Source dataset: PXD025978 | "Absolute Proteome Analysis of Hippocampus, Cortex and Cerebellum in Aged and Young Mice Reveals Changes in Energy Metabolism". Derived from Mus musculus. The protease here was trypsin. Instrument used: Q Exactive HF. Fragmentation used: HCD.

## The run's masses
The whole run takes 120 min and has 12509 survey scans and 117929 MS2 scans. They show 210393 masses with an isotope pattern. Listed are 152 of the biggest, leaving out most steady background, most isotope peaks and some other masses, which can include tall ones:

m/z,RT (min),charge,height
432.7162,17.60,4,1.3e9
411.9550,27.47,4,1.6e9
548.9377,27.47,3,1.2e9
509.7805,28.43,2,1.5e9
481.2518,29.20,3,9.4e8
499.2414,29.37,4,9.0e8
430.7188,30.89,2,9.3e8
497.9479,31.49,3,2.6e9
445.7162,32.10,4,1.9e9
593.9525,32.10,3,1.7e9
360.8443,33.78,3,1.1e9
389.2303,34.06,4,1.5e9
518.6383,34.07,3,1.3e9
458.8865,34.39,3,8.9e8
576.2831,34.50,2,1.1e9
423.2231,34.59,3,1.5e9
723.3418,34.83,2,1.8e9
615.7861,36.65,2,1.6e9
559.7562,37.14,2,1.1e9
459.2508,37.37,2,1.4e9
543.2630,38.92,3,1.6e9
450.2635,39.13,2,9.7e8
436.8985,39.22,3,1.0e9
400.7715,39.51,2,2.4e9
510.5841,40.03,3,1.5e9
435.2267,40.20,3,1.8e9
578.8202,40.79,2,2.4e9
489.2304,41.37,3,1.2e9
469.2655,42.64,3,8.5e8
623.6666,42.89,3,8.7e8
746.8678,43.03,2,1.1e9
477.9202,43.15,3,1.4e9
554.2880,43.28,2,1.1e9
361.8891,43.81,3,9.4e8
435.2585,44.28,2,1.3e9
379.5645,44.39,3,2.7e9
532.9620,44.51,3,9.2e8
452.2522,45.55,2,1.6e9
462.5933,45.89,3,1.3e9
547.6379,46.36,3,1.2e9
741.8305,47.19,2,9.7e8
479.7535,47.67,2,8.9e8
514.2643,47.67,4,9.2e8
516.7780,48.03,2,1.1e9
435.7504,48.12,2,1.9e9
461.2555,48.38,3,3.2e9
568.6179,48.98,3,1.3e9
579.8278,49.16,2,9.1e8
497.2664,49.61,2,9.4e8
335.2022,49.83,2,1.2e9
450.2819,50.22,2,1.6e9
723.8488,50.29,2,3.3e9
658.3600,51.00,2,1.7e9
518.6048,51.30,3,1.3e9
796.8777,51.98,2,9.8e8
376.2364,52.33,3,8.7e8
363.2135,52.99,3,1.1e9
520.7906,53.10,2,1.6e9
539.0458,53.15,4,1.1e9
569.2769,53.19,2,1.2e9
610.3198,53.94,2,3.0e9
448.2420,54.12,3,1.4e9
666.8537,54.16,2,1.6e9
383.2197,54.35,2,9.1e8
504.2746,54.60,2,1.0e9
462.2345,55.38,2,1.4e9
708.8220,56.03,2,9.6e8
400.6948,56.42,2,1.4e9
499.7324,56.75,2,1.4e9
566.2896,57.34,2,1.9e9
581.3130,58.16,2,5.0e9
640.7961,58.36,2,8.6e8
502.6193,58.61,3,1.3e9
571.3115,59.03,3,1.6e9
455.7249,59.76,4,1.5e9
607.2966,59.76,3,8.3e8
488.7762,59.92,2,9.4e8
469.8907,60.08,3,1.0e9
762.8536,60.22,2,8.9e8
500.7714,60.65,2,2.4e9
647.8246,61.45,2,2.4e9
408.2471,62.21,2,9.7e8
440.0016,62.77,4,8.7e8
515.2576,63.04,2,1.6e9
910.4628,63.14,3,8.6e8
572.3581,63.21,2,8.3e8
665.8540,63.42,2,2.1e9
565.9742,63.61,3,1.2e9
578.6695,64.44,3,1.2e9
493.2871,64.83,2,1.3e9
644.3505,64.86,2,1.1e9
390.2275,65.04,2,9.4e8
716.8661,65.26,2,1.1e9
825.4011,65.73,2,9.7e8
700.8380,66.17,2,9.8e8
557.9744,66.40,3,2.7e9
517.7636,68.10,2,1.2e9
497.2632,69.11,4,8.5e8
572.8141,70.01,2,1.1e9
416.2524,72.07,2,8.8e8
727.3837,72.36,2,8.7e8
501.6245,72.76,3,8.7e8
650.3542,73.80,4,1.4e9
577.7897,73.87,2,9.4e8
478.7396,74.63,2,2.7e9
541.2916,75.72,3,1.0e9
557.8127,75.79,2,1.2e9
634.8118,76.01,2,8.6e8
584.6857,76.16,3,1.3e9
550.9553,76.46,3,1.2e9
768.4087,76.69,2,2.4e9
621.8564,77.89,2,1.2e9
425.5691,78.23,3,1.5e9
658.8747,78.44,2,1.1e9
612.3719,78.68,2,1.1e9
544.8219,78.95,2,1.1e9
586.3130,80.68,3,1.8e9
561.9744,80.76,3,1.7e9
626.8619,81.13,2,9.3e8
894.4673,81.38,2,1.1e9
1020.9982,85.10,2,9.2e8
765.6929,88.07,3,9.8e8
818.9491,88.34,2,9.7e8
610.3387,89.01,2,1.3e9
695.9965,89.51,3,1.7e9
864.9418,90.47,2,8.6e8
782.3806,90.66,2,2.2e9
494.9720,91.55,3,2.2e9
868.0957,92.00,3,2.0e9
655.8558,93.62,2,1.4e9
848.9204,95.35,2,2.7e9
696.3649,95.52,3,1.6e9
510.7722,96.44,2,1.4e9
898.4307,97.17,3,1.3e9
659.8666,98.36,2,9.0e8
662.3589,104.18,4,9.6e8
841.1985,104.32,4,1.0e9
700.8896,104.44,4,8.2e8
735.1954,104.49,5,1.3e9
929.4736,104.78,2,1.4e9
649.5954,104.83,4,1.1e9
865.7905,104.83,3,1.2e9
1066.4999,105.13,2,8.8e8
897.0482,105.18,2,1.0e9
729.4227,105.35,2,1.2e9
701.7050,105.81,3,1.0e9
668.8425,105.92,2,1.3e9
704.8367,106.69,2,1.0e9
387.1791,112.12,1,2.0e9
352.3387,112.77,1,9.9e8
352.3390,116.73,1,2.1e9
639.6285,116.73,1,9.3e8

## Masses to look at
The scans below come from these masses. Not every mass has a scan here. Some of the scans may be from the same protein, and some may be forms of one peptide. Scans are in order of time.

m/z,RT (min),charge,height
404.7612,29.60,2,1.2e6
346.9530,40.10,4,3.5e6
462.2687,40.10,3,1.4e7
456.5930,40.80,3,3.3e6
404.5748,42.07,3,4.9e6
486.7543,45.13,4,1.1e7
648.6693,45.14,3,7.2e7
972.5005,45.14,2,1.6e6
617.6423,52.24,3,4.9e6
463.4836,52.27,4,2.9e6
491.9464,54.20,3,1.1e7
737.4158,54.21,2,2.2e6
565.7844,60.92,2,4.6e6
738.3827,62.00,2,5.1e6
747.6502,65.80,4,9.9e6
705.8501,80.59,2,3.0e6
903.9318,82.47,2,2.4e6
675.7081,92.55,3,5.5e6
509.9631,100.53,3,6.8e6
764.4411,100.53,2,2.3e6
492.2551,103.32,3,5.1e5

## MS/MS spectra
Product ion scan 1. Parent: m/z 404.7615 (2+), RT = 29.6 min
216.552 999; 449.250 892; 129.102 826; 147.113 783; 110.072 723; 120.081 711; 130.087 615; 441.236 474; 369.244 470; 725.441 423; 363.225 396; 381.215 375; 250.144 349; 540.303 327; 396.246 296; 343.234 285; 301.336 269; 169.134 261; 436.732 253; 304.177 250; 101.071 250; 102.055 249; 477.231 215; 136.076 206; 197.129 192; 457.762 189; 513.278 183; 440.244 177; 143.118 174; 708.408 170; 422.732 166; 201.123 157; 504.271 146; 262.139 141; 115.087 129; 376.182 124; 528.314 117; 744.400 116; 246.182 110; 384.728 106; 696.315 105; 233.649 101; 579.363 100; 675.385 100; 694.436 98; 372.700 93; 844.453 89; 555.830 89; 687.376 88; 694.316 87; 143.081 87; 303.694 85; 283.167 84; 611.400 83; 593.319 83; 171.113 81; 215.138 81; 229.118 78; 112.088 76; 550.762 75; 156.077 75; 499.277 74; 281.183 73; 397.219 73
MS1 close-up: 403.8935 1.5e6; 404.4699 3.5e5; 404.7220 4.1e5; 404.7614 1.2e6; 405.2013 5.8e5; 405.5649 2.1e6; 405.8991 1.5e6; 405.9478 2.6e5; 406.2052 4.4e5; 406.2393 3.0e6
Peptide call: no peptide assigned
A peptide near this m/z would explain some peaks: FRHVFGQPVK (3+), giving y1 = 147.113 | y2 = 246.182 | b2 = 304.177 | y3 = 343.234 | b3 = 441.236 | y5 = 528.314 | b4 = 540.303 | y6 = 675.385 | b5 = 687.376

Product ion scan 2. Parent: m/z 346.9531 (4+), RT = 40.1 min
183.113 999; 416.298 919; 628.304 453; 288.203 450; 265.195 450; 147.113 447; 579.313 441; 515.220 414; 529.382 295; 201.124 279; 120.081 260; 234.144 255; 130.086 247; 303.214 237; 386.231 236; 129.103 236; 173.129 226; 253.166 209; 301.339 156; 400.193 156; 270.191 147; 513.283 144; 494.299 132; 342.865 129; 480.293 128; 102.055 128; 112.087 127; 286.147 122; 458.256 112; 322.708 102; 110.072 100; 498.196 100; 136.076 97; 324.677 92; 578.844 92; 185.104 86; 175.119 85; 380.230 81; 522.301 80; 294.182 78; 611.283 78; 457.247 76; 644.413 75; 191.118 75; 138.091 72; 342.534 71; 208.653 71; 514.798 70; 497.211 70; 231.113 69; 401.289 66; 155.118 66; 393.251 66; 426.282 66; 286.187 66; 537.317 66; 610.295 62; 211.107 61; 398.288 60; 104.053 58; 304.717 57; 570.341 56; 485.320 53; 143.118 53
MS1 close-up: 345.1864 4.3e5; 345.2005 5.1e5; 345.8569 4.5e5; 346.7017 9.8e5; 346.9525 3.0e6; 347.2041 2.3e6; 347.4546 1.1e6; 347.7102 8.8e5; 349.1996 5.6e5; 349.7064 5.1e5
Peptide call: EVLRENDLLRK [near certain]
Protein: ELKS/Rab6-interacting/CAST family member 1 (Erc1, Q99MI1)
Peak identities: y3 = 416.298 | y4++ = 265.195 | y1 = 147.113 | internal REND = 515.220 | y4 = 529.382 | a2 = 201.124 | y1-NH3 = 130.086 | y2 = 303.214 | y9+++ = 386.231 | y1-H2O = 129.103 | internal REN = 400.193 | b4-H2O = 480.293 | a1 = 102.055 | imm(R-NH3) = 112.087 | y5++ = 322.708 | y9++ = 578.844 | y8++ = 522.301 | y5 = 644.413 | y3++ = 208.653 | y2-NH3 = 286.187 | b2-H2O = 211.107 | y3-H2O = 398.288

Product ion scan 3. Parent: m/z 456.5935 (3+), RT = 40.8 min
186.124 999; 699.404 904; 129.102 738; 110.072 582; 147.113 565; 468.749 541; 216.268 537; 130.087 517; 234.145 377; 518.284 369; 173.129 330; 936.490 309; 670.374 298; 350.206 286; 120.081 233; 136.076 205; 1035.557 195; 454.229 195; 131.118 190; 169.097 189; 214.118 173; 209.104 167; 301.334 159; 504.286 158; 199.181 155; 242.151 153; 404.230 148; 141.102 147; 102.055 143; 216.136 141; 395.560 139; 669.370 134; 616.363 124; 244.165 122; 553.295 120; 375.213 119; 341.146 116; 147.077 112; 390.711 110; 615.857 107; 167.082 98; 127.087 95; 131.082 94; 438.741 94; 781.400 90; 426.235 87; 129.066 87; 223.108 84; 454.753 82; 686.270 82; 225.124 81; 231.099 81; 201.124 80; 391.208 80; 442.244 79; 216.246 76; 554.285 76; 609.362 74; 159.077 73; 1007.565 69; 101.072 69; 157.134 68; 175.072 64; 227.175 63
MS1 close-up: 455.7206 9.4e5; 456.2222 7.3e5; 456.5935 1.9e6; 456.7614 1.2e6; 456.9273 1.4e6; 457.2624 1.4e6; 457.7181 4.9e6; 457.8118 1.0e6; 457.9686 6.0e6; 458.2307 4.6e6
Peptide call: HATRIIDEVVSK [near certain]
Protein: BAG family molecular chaperone regulator 2 (Bag2, Q91YN9)
Peak identities: y1-H2O = 129.102 | imm(H) = 110.072 | y1 = 147.113 | b8++ = 468.749 | y1-NH3 = 130.087 | y2 = 234.145 | b9++ = 518.284 | b8 = 936.490 | b9 = 1035.557 | b2 = 209.104 | b7++ = 404.230 | imm(E) = 102.055 | y2-H2O = 216.136 | y11++ isotope = 616.363 | y11++ = 615.857 | a9 = 1007.565

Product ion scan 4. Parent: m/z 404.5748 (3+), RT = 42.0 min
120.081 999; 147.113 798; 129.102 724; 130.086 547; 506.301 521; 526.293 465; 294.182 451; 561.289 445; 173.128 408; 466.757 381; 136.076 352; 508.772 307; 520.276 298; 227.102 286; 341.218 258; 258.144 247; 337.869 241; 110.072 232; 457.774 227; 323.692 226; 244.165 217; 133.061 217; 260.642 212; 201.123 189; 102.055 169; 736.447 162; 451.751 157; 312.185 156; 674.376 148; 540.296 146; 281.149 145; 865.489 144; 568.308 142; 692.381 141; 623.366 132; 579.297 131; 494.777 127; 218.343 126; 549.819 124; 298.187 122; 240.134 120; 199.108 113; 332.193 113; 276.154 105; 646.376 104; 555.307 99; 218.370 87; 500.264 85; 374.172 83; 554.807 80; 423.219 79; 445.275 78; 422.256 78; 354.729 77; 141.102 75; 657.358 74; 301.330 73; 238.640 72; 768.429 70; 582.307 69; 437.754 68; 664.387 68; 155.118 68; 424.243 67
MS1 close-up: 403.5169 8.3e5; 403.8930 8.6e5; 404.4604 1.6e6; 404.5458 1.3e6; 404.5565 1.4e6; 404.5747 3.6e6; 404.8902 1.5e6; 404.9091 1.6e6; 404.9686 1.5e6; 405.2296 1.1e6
Peptide call: LSPAARNILEK [near certain]
Protein: Pyruvate dehydrogenase protein X component, mitochondrial (Pdhx, Q8BKZ9)
Peak identities: y1 = 147.113 | y1-H2O = 129.102 | y1-NH3 = 130.086 | y9++ = 506.301 | a2 = 173.128 | internal NIL = 341.218 | y2-H2O = 258.144 | y9+++ = 337.869 | y8++ = 457.774 | b2 = 201.123 | imm(E) = 102.055 | b7-H2O = 692.381 | internal PAARNI = 623.366 | y10++ = 549.819 | internal PAA = 240.134 | y2 = 276.154 | y7++ = 422.256

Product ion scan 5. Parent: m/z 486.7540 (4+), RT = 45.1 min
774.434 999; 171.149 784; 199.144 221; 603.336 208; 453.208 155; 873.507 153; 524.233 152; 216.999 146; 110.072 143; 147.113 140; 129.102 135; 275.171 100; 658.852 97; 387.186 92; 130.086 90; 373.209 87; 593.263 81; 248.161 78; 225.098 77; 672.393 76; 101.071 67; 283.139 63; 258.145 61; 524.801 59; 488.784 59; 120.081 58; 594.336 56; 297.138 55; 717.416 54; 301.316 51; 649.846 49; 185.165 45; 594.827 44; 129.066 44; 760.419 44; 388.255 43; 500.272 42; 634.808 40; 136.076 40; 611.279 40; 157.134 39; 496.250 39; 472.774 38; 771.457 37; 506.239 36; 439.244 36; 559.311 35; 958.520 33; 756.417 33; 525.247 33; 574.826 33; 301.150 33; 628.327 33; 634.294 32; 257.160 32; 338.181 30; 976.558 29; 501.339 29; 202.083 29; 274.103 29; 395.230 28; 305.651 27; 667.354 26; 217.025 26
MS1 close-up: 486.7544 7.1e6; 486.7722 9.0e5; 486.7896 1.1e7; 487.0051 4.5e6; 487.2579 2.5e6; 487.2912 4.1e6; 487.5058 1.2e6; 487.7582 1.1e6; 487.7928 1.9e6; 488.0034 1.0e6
Peptide call: HSLDASQGTATGPRGIFTK [near certain]
Protein: Pyruvate dehydrogenase protein X component, mitochondrial (Pdhx, Q8BKZ9)
Peak identities: y12++ = 603.336 | b4 = 453.208 | imm(H) = 110.072 | y1 = 147.113 | y1-H2O = 129.102 | y13-NH3++ = 658.852 | internal SLDA = 387.186 | y1-NH3 = 130.086 | b6-H2O = 593.263 | y2 = 248.161 | b2 = 225.098 | imm(Q) = 101.071 | y9++ = 488.784 | imm(F) = 120.081 | y12-H2O++ = 594.336 | b6-H2O++ = 297.138 | y12-NH3++ = 594.827 | b6 = 611.279 | b5-H2O = 506.239 | y11++ = 574.826 | b3 = 338.181 | y9 = 976.558 | internal DAS = 274.103 | y3 = 395.230
Probable second peptide in the scan: VVGSELIQK (2+), giving b2 = 199.144 | y2 = 275.171 | y3 = 388.255 | y4 = 501.339 | y6 = 717.416 | y7 = 774.434 | y8 = 873.507

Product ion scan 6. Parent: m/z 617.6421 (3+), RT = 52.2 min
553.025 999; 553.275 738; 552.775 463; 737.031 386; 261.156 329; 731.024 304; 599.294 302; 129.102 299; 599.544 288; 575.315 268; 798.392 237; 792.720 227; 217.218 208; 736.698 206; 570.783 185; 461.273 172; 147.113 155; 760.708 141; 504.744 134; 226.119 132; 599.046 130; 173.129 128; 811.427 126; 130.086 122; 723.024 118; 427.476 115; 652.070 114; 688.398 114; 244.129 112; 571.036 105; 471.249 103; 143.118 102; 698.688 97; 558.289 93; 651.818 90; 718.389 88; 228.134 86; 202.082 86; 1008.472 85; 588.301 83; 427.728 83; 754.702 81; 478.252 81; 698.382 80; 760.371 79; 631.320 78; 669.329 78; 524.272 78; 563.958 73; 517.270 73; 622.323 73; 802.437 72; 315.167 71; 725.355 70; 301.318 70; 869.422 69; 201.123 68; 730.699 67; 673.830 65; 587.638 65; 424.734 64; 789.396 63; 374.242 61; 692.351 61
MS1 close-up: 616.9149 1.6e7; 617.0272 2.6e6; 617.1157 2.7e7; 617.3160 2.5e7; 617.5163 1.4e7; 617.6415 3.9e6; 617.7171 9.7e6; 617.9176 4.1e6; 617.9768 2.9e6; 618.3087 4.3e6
Peptide call: NDGEIRFGNPAELHGPK [very likely]
Protein: RalBP1-associated Eps domain-containing protein 2 (Reps2, Q80XA6)
Peak identities: y1-H2O = 129.102 | y1 = 147.113 | y15++ = 811.427 | y1-NH3 = 130.086 | y13++ = 718.389 | a2 = 202.082 | y8++ = 424.734

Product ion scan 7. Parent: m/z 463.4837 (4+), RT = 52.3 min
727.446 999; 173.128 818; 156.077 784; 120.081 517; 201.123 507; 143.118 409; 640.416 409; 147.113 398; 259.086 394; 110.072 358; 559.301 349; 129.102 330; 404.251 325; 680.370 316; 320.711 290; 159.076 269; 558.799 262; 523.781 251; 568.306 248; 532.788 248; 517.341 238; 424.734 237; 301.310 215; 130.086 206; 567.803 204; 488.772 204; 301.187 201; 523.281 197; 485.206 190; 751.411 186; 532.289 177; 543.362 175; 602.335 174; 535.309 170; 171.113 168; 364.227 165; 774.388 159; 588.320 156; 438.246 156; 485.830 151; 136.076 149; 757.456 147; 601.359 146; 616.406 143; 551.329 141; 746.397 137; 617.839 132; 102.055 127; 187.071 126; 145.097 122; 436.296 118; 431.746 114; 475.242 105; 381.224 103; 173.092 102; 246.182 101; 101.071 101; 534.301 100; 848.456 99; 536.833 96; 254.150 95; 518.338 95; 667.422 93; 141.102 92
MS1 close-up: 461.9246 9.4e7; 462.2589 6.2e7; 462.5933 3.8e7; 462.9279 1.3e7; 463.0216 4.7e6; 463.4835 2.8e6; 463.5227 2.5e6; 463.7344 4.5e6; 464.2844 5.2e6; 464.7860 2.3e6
Peptide call: NDGEIRFGNPAELHGPK [very likely]
Protein: RalBP1-associated Eps domain-containing protein 2 (Reps2, Q80XA6)
Peak identities: imm(F) = 120.081 | y1 = 147.113 | imm(H) = 110.072 | y1-H2O = 129.102 | y6 = 680.370 | y8++ = 424.734 | y1-NH3 = 130.086 | y3 = 301.187 | y7 = 751.411 | y4 = 438.246 | y5 = 551.329 | imm(E) = 102.055 | internal RFGN = 475.242 | y5-NH3 = 534.301 | y8 = 848.456

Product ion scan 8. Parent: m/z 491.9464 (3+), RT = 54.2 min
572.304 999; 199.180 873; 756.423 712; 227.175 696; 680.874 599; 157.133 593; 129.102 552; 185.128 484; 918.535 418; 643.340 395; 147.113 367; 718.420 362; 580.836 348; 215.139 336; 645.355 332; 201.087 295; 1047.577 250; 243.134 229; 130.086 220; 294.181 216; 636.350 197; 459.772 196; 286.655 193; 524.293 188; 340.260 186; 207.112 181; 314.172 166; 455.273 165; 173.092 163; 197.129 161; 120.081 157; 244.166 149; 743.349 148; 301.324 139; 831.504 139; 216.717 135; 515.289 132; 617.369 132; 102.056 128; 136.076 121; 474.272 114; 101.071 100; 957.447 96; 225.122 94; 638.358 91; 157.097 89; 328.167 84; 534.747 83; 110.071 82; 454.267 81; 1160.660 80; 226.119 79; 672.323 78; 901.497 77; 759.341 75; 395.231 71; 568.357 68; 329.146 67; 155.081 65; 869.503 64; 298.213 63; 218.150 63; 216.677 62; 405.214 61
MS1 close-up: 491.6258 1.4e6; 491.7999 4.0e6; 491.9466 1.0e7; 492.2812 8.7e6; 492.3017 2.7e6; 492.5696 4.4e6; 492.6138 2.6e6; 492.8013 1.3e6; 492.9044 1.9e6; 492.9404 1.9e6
Peptide call: IAELESLTSRQVK [near certain]
Protein: ELKS/Rab6-interacting/CAST family member 1 (Erc1, Q99MI1)
Peak identities: y12++ = 680.874 | a2 = 157.133 | y1-H2O = 129.102 | b2 = 185.128 | y8 = 918.535 | y1 = 147.113 | y6 = 718.420 | y10++ = 580.836 | internal LT = 215.139 | y11++ = 645.355 | internal AE = 201.087 | y9 = 1047.577 | internal EL = 243.134 | y1-NH3 = 130.086 | y11-H2O++ = 636.350 | y8++ = 459.772 | y9++ = 524.293 | b3 = 314.172 | internal AE-CO = 173.092 | internal LT-H2O = 197.129 | y7 = 831.504 | y9-H2O++ = 515.289 | y5 = 617.369 | imm(E) = 102.056 | imm(Q) = 101.071 | internal EL-H2O = 225.122 | y10 = 1160.660
Probable second peptide in the scan: LLLAPGSSPK (2+), giving b2 = 227.175 | y2 = 244.166 | b3 = 340.260 | y6 = 572.304 | y7 = 643.340 | y8 = 756.423 | y9 = 869.503

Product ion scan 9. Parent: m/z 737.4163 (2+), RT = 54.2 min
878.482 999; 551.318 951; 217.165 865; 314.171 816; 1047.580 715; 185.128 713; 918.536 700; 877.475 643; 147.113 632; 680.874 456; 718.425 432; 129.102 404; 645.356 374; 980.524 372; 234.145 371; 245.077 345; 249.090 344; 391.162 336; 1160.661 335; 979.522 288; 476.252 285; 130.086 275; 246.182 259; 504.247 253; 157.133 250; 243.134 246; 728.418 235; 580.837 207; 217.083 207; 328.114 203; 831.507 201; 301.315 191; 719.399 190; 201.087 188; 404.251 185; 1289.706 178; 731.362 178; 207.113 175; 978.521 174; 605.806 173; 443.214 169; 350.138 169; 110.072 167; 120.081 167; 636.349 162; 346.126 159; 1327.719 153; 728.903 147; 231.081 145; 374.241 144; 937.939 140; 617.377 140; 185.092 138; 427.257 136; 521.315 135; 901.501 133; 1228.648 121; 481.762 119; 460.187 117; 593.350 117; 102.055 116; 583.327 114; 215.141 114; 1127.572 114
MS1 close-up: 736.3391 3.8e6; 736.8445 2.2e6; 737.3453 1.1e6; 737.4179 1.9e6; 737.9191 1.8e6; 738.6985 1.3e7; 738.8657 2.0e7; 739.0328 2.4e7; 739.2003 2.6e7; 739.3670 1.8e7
Same neutral mass as scan 8, in a different charge state and at about the same time. The peaks in common include that scan's y6, y7, y8, y9, y10, y10++, y11++ and y12++.
Peptide call: IAELESLTSRQVK [near certain]
Protein: ELKS/Rab6-interacting/CAST family member 1 (Erc1, Q99MI1)
Peak identities: b3 = 314.171 | y9 = 1047.580 | b2 = 185.128 | y8 = 918.536 | y1 = 147.113 | y12++ = 680.874 | y6 = 718.425 | y1-H2O = 129.102 | y11++ = 645.356 | y10 = 1160.661 | y1-NH3 = 130.086 | y2 = 246.182 | a2 = 157.133 | internal EL = 243.134 | precursor-H2O++ = 728.418 | y10++ = 580.837 | internal ES = 217.083 | y7 = 831.507 | internal AE = 201.087 | y11 = 1289.706 | internal AELE = 443.214 | y11-H2O++ = 636.349 | b12 = 1327.719 | precursor-NH3++ = 728.903 | y3 = 374.241 | y5 = 617.377 | b4 = 427.257 | y8-NH3 = 901.501 | b11 = 1228.648 | imm(E) = 102.055 | internal LT = 215.141

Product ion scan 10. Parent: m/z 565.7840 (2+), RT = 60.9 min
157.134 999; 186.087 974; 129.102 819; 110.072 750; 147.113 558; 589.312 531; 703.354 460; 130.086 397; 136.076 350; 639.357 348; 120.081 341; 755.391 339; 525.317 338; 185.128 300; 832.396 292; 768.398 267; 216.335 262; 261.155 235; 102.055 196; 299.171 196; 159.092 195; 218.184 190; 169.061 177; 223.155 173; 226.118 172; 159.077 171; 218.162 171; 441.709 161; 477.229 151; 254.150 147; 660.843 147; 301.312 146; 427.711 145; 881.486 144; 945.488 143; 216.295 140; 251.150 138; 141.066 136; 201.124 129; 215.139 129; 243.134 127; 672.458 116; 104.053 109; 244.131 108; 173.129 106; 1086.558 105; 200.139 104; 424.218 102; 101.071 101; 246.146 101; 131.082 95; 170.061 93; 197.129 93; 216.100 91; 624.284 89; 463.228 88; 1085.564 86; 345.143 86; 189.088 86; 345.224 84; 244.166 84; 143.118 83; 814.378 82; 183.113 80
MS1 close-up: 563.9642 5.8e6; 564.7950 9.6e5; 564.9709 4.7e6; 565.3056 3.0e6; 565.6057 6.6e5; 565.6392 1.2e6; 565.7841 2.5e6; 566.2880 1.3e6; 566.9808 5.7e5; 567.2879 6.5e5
Peptide call: ANLENPM(ox)RLG [near certain]
Protein: Pyruvate dehydrogenase protein X component, mitochondrial (Pdhx, Q8BKZ9)
Peak identities: b2 = 186.087 | y5 = 589.312 | y6 = 703.354 | y6-CH4SO = 639.357 | y5-CH4SO = 525.317 | y7 = 832.396 | y7-CH4SO = 768.398 | imm(E) = 102.055 | b3 = 299.171 | b2-NH3 = 169.061 | y8-CH4SO = 881.486 | y8 = 945.488 | imm(M) = 104.053 | y3 = 345.224

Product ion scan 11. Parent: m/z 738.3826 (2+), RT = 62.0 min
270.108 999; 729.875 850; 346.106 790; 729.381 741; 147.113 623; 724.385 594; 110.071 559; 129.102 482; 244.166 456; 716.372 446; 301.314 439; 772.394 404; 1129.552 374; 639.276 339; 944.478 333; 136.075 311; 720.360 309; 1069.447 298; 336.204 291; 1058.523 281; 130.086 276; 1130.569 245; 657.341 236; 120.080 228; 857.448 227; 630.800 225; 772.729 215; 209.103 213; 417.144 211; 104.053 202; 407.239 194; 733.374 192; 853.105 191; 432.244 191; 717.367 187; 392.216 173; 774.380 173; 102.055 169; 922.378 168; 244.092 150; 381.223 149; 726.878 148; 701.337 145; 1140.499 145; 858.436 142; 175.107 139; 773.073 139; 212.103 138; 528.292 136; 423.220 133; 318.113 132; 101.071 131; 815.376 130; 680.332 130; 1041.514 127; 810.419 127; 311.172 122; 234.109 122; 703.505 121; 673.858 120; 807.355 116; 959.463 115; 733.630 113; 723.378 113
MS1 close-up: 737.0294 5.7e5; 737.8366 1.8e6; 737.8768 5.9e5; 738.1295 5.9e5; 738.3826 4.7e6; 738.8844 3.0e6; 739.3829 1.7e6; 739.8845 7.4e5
Peptide call: none found
A peptide near this m/z would explain some peaks: VVHAFDMEDLGDK (2+), giving y1 = 147.113 | b3 = 336.204 | b4 = 407.239 | y4 = 432.244 | y7 = 807.355 | y8 = 922.378 | y9 = 1069.447

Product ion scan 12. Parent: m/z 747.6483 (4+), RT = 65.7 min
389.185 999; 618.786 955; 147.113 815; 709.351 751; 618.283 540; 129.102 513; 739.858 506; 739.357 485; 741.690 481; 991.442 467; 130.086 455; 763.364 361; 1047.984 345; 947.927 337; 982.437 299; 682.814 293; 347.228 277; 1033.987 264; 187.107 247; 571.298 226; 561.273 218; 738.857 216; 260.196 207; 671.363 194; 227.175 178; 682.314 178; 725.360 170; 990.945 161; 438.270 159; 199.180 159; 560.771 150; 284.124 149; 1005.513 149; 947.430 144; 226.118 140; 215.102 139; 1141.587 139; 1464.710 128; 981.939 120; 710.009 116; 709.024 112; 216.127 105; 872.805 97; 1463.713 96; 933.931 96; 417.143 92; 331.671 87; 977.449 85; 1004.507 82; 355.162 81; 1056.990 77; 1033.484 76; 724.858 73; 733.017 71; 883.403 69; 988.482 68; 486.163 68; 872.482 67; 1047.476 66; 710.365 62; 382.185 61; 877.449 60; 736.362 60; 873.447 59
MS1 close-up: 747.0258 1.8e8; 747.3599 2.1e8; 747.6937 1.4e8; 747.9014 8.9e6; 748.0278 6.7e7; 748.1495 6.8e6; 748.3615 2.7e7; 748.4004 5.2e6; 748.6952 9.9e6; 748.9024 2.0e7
Peptide call: DVSAPPPVSKPPAPTQPSPQPQIPCPARK [toss-up]
Protein: Pyruvate dehydrogenase protein X component, mitochondrial (Pdhx, Q8BKZ9), if the peptide is right
Peak identities: y1 = 147.113 | y1-H2O = 129.102 | y1-NH3 = 130.086 | a2 = 187.107 | y6 = 671.363 | b3-H2O = 284.124 | b2 = 215.102 | b4-H2O = 355.162 | y25+++ = 872.482 | b18++ = 877.449

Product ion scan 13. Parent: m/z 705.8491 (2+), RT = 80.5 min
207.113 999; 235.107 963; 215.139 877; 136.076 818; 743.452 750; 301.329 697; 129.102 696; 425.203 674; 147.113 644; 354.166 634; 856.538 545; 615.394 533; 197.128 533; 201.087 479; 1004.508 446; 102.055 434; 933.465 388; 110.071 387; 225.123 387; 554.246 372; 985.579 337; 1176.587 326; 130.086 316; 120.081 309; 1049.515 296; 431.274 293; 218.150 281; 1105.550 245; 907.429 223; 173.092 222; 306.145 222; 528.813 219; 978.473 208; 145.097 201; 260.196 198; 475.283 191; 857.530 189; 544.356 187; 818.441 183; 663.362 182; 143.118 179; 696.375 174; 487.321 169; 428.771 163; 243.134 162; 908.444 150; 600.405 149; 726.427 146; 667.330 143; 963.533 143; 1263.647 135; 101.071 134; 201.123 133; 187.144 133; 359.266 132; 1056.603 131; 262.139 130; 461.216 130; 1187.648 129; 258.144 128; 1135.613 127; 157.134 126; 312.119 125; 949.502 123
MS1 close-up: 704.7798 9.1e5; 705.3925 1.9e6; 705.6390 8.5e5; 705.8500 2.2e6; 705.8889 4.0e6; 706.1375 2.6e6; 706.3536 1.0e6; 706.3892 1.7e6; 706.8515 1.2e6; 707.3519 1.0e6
Peptide call: AYATADCDLGAVLK [near certain]
Protein: Pyruvate dehydrogenase protein X component, mitochondrial (Pdhx, Q8BKZ9)
Peak identities: a2 = 207.113 | b2 = 235.107 | imm(Y) = 136.076 | y1-H2O = 129.102 | y1 = 147.113 | y10 = 1004.508 | y9 = 933.465 | y12 = 1176.587 | y1-NH3 = 130.086 | y11 = 1105.550 | b3 = 306.145 | y2 = 260.196 | y8 = 818.441 | y5 = 487.321 | y6 = 600.405 | y3 = 359.266

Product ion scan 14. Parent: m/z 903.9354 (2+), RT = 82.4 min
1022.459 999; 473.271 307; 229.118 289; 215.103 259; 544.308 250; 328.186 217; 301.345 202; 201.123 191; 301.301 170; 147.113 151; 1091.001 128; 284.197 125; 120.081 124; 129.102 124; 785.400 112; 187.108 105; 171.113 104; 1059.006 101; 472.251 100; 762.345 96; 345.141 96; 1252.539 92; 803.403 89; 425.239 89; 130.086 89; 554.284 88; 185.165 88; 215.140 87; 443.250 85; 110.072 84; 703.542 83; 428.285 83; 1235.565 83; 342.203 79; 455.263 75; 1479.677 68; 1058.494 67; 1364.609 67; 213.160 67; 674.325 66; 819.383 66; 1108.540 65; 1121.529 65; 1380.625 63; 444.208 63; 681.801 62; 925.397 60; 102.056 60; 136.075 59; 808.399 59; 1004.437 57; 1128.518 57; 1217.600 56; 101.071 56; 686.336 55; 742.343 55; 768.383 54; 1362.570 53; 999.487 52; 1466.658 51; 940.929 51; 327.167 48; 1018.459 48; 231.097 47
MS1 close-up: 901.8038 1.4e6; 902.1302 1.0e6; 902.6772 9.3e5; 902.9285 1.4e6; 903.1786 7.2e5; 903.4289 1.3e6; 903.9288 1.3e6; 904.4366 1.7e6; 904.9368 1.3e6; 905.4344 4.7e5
Peptide call: DLLTENVPYCDAPTQK [near certain]
Protein: Complex III assembly factor LYRM7 (Lyrm7, Q9DA03)
Peak identities: y9 = 1022.459 | y4 = 473.271 | b2 = 229.118 | y5 = 544.308 | a2 = 201.123 | y1 = 147.113 | y1-H2O = 129.102 | b7 = 785.400 | y7 = 762.345 | internal TEN = 345.141 | b4-H2O = 425.239 | y1-NH3 = 130.086 | b5-H2O = 554.284 | internal LT = 215.140 | b4 = 443.250 | y11 = 1235.565 | b3 = 342.203 | y4-H2O = 455.263 | y12 = 1364.609 | y10 = 1121.529 | internal TENV = 444.208 | y8 = 925.397 | imm(E) = 102.056 | imm(Y) = 136.075 | y9-H2O = 1004.437 | imm(Q) = 101.071 | b6 = 686.336 | b7-NH3 = 768.383 | internal PTQ = 327.167 | internal TE = 231.097

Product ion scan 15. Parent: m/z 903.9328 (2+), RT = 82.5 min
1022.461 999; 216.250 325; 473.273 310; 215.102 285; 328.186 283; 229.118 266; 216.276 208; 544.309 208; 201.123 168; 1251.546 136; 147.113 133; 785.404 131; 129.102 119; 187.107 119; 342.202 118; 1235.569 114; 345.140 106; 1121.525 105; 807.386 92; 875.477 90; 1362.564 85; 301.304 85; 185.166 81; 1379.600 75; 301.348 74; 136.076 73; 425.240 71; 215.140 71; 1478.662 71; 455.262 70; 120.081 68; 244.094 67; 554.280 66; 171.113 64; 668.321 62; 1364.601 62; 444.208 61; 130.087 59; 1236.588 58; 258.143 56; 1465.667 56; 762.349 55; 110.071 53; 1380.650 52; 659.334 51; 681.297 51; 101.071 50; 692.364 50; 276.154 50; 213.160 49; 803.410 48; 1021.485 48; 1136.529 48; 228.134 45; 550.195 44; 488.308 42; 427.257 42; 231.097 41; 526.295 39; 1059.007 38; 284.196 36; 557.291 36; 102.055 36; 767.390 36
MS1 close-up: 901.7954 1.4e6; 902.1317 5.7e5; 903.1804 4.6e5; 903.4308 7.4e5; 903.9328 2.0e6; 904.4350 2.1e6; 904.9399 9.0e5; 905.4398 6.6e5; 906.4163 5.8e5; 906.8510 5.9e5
Same precursor as scan 14 and at about the same time. Recurring here: that scan's y1, y4, y5, y7, y9, y10, y11 and y12.
Peptide call: DLLTENVPYCDAPTQK [near certain]
Protein: Complex III assembly factor LYRM7 (Lyrm7, Q9DA03)
Peak identities: y9 = 1022.461 | y4 = 473.273 | b2 = 229.118 | y5 = 544.309 | a2 = 201.123 | y1 = 147.113 | b7 = 785.404 | y1-H2O = 129.102 | b3 = 342.202 | y11 = 1235.569 | internal TEN = 345.140 | y10 = 1121.525 | imm(Y) = 136.076 | b4-H2O = 425.240 | internal LT = 215.140 | y4-H2O = 455.262 | internal EN = 244.094 | b5-H2O = 554.280 | b6-H2O = 668.321 | y12 = 1364.601 | internal TENV = 444.208 | y1-NH3 = 130.087 | y2-NH3 = 258.143 | y13 = 1465.667 | y7 = 762.349 | y6 = 659.334 | imm(Q) = 101.071 | internal PYCDA = 550.195 | internal TE = 231.097 | y5-H2O = 526.295 | imm(E) = 102.055 | b7-H2O = 767.390

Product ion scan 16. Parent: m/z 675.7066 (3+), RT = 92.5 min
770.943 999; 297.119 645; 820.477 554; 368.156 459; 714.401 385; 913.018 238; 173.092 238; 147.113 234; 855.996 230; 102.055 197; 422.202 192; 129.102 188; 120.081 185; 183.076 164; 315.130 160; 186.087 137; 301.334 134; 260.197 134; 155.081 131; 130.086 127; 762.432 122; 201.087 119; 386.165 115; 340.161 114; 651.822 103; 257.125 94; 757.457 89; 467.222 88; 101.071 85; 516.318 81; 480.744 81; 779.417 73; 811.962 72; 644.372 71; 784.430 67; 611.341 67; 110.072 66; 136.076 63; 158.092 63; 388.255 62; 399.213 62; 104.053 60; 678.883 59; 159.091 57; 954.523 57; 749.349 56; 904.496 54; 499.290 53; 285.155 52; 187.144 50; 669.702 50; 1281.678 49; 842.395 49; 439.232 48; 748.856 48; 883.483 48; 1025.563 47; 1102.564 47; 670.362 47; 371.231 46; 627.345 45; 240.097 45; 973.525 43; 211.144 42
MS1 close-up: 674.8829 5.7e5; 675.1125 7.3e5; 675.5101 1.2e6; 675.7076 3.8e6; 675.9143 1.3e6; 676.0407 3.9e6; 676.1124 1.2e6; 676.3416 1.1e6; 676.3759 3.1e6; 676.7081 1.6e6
Peptide call: EANAVLARLNSELQQQLK [near certain]
Protein: RalBP1-associated Eps domain-containing protein 2 (Reps2, Q80XA6)
Peak identities: y13++ = 770.943 | b3-H2O = 297.119 | y14++ = 820.477 | b4-H2O = 368.156 | y12++ = 714.401 | y16++ = 913.018 | a2 = 173.092 | y1 = 147.113 | y15++ = 855.996 | a1 = 102.055 | y1-H2O = 129.102 | b2-H2O = 183.076 | b3 = 315.130 | internal AN = 186.087 | y2 = 260.197 | y1-NH3 = 130.086 | y13-NH3++ = 762.432 | b2 = 201.087 | b4 = 386.165 | internal QQ = 257.125 | y6 = 757.457 | b5-H2O = 467.222 | imm(Q) = 101.071 | y4 = 516.318 | y14-NH3++ = 811.962 | y5 = 644.372 | internal AN-CO = 158.092 | y3 = 388.255 | y11++ = 678.883 | y16-NH3++ = 904.496 | y4-NH3 = 499.290 | internal NAV = 285.155 | precursor-H2O+++ = 669.702 | y3-NH3 = 371.231 | y5-NH3 = 627.345 | y8 = 973.525

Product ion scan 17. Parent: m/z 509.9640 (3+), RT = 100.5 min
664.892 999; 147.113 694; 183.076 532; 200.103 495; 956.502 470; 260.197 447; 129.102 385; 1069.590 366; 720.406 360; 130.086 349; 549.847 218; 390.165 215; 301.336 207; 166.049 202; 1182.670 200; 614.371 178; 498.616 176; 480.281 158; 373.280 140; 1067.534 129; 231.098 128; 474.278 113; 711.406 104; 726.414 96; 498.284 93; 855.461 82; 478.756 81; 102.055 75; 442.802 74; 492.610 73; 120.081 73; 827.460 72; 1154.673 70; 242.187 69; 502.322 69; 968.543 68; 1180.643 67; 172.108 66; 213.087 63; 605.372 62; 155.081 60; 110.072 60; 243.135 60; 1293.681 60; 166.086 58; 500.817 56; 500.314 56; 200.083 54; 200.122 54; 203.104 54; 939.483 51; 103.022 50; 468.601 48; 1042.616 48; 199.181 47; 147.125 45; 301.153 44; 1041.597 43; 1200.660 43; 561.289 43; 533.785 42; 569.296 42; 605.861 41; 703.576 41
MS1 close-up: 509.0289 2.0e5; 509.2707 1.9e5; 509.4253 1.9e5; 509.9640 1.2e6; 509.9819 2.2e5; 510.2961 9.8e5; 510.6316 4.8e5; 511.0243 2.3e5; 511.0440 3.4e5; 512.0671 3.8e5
Peptide call: AQTEVDRLLEILK [near certain]
Protein: ELKS/Rab6-interacting/CAST family member 1 (Erc1, Q99MI1)
Peak identities: y11++ = 664.892 | y1 = 147.113 | b2-NH3 = 183.076 | b2 = 200.103 | y2 = 260.197 | y1-H2O = 129.102 | y12-NH3++ = 720.406 | y1-NH3 = 130.086 | y9++ = 549.847 | y10++ = 614.371 | y3 = 373.280 | internal TE = 231.098 | imm(E) = 102.055 | y7++ = 442.802 | y2-H2O = 242.187 | y4 = 502.322 | a2 = 172.108 | internal TE-H2O = 213.087 | internal LE = 243.135 | y8++ isotope = 500.817 | y8++ = 500.314 | internal TE-CO = 203.104 | b3 = 301.153 | b10-H2O++ = 569.296 | y10-NH3++ = 605.861

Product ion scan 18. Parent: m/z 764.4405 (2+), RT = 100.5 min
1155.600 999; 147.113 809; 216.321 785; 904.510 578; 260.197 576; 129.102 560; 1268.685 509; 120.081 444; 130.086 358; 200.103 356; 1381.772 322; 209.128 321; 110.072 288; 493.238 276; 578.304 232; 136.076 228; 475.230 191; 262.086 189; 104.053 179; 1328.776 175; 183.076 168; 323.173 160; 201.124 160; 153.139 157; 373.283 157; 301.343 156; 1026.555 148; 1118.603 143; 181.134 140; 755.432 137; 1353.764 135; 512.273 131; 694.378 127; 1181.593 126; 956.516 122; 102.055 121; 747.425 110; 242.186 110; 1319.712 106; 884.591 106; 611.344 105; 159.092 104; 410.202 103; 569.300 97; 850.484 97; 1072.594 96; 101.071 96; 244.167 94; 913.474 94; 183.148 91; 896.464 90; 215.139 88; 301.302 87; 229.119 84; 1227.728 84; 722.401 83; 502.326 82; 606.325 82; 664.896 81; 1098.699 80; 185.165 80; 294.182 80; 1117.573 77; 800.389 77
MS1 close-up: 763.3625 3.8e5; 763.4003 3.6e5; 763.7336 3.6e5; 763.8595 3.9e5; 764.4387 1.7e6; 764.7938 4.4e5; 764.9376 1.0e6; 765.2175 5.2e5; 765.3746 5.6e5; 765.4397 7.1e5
The same neutral mass as scan 17, in a different charge state and at about the same time. Shared peaks include that scan's b2, y1, y2, y3, y4 and y11++.
Peptide call: AQTEVDRLLEILK [near certain]
Protein: ELKS/Rab6-interacting/CAST family member 1 (Erc1, Q99MI1)
Peak identities: b10 = 1155.600 | y1 = 147.113 | y2 = 260.197 | y1-H2O = 129.102 | b11 = 1268.685 | y1-NH3 = 130.086 | b2 = 200.103 | b12 = 1381.772 | b10++ = 578.304 | y11 = 1328.776 | b2-NH3 = 183.076 | internal EV-CO = 201.124 | y3 = 373.283 | b9 = 1026.555 | precursor-H2O++ = 755.432 | imm(E) = 102.055 | y2-H2O = 242.186 | y7 = 884.591 | b10-H2O++ = 569.300 | imm(Q) = 101.071 | b8 = 913.474 | internal EV = 229.119 | y10 = 1227.728 | y4 = 502.326 | y11++ = 664.896 | y9 = 1098.699 | b7 = 800.389

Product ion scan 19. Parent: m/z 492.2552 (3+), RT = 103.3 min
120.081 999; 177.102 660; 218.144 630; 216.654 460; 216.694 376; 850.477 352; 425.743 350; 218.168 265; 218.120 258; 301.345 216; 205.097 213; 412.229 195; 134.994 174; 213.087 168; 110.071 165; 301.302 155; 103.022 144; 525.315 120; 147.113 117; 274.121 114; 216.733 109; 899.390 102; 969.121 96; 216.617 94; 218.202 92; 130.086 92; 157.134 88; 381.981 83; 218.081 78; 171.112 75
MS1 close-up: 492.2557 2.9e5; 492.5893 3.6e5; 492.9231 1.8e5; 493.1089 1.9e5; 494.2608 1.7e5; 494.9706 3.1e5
Peptide call: GFLGCFPDIIGAHK [very likely]
Protein: Sorting nexin-9 (Snx9, Q91VH2)
Peak identities: imm(F) = 120.081 | a2 = 177.102 | y8 = 850.477 | y8++ = 425.743 | b2 = 205.097 | y4 = 412.229 | internal PD = 213.087 | imm(H) = 110.071 | y5 = 525.315 | y1 = 147.113 | internal LGC = 274.121 | y1-NH3 = 130.086 | internal LG = 171.112

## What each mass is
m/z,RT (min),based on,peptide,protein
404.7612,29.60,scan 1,no label,-
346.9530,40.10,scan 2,EVLRENDLLRK,Erc1
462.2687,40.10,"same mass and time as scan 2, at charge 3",EVLRENDLLRK,Erc1
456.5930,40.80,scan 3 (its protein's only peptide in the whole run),HATRIIDEVVSK,Bag2 (rests on one peptide)
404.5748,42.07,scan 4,LSPAARNILEK,Pdhx
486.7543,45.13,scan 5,HSLDASQGTATGPRGIFTK,Pdhx
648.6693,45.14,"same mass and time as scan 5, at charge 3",HSLDASQGTATGPRGIFTK,Pdhx
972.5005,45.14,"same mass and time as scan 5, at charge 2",HSLDASQGTATGPRGIFTK,Pdhx
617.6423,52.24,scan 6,NDGEIRFGNPAELHGPK,Reps2
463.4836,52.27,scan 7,NDGEIRFGNPAELHGPK,Reps2
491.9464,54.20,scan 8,IAELESLTSRQVK,Erc1
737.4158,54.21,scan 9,IAELESLTSRQVK,Erc1
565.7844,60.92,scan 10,ANLENPM(ox)RLG,Pdhx
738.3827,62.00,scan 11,no label,-
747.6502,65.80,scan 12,DVSAPPPVSKPPAPTQPSPQPQIPCPARK (uncertain),"Pdhx, if the peptide is right"
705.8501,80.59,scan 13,AYATADCDLGAVLK,Pdhx
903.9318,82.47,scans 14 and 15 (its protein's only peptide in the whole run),DLLTENVPYCDAPTQK,Lyrm7 (rests on one peptide)
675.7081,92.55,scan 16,EANAVLARLNSELQQQLK,Reps2
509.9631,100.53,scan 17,AQTEVDRLLEILK,Erc1
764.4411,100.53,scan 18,AQTEVDRLLEILK,Erc1
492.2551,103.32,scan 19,GFLGCFPDIIGAHK,Snx9

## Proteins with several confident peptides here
- Scans 2, 8, 9, 17 and 18: 3 peptides of ELKS/Rab6-interacting/CAST family member 1 (Erc1, Q99MI1). These scans cover residues 160-170, 754-766 and 779-791 of its 1120 residues.
- Scans 4, 5, 10 and 13: 4 peptides of Pyruvate dehydrogenase protein X component, mitochondrial (Pdhx, Q8BKZ9). These scans cover residues 184-213, 301-314 and 492-501 of its 501 residues. Scan 12 may belong here too.
- Scans 6, 7 and 16: 2 peptides of RalBP1-associated Eps domain-containing protein 2 (Reps2, Q80XA6). These scans cover residues 131-147 and 608-625 of its 647 residues.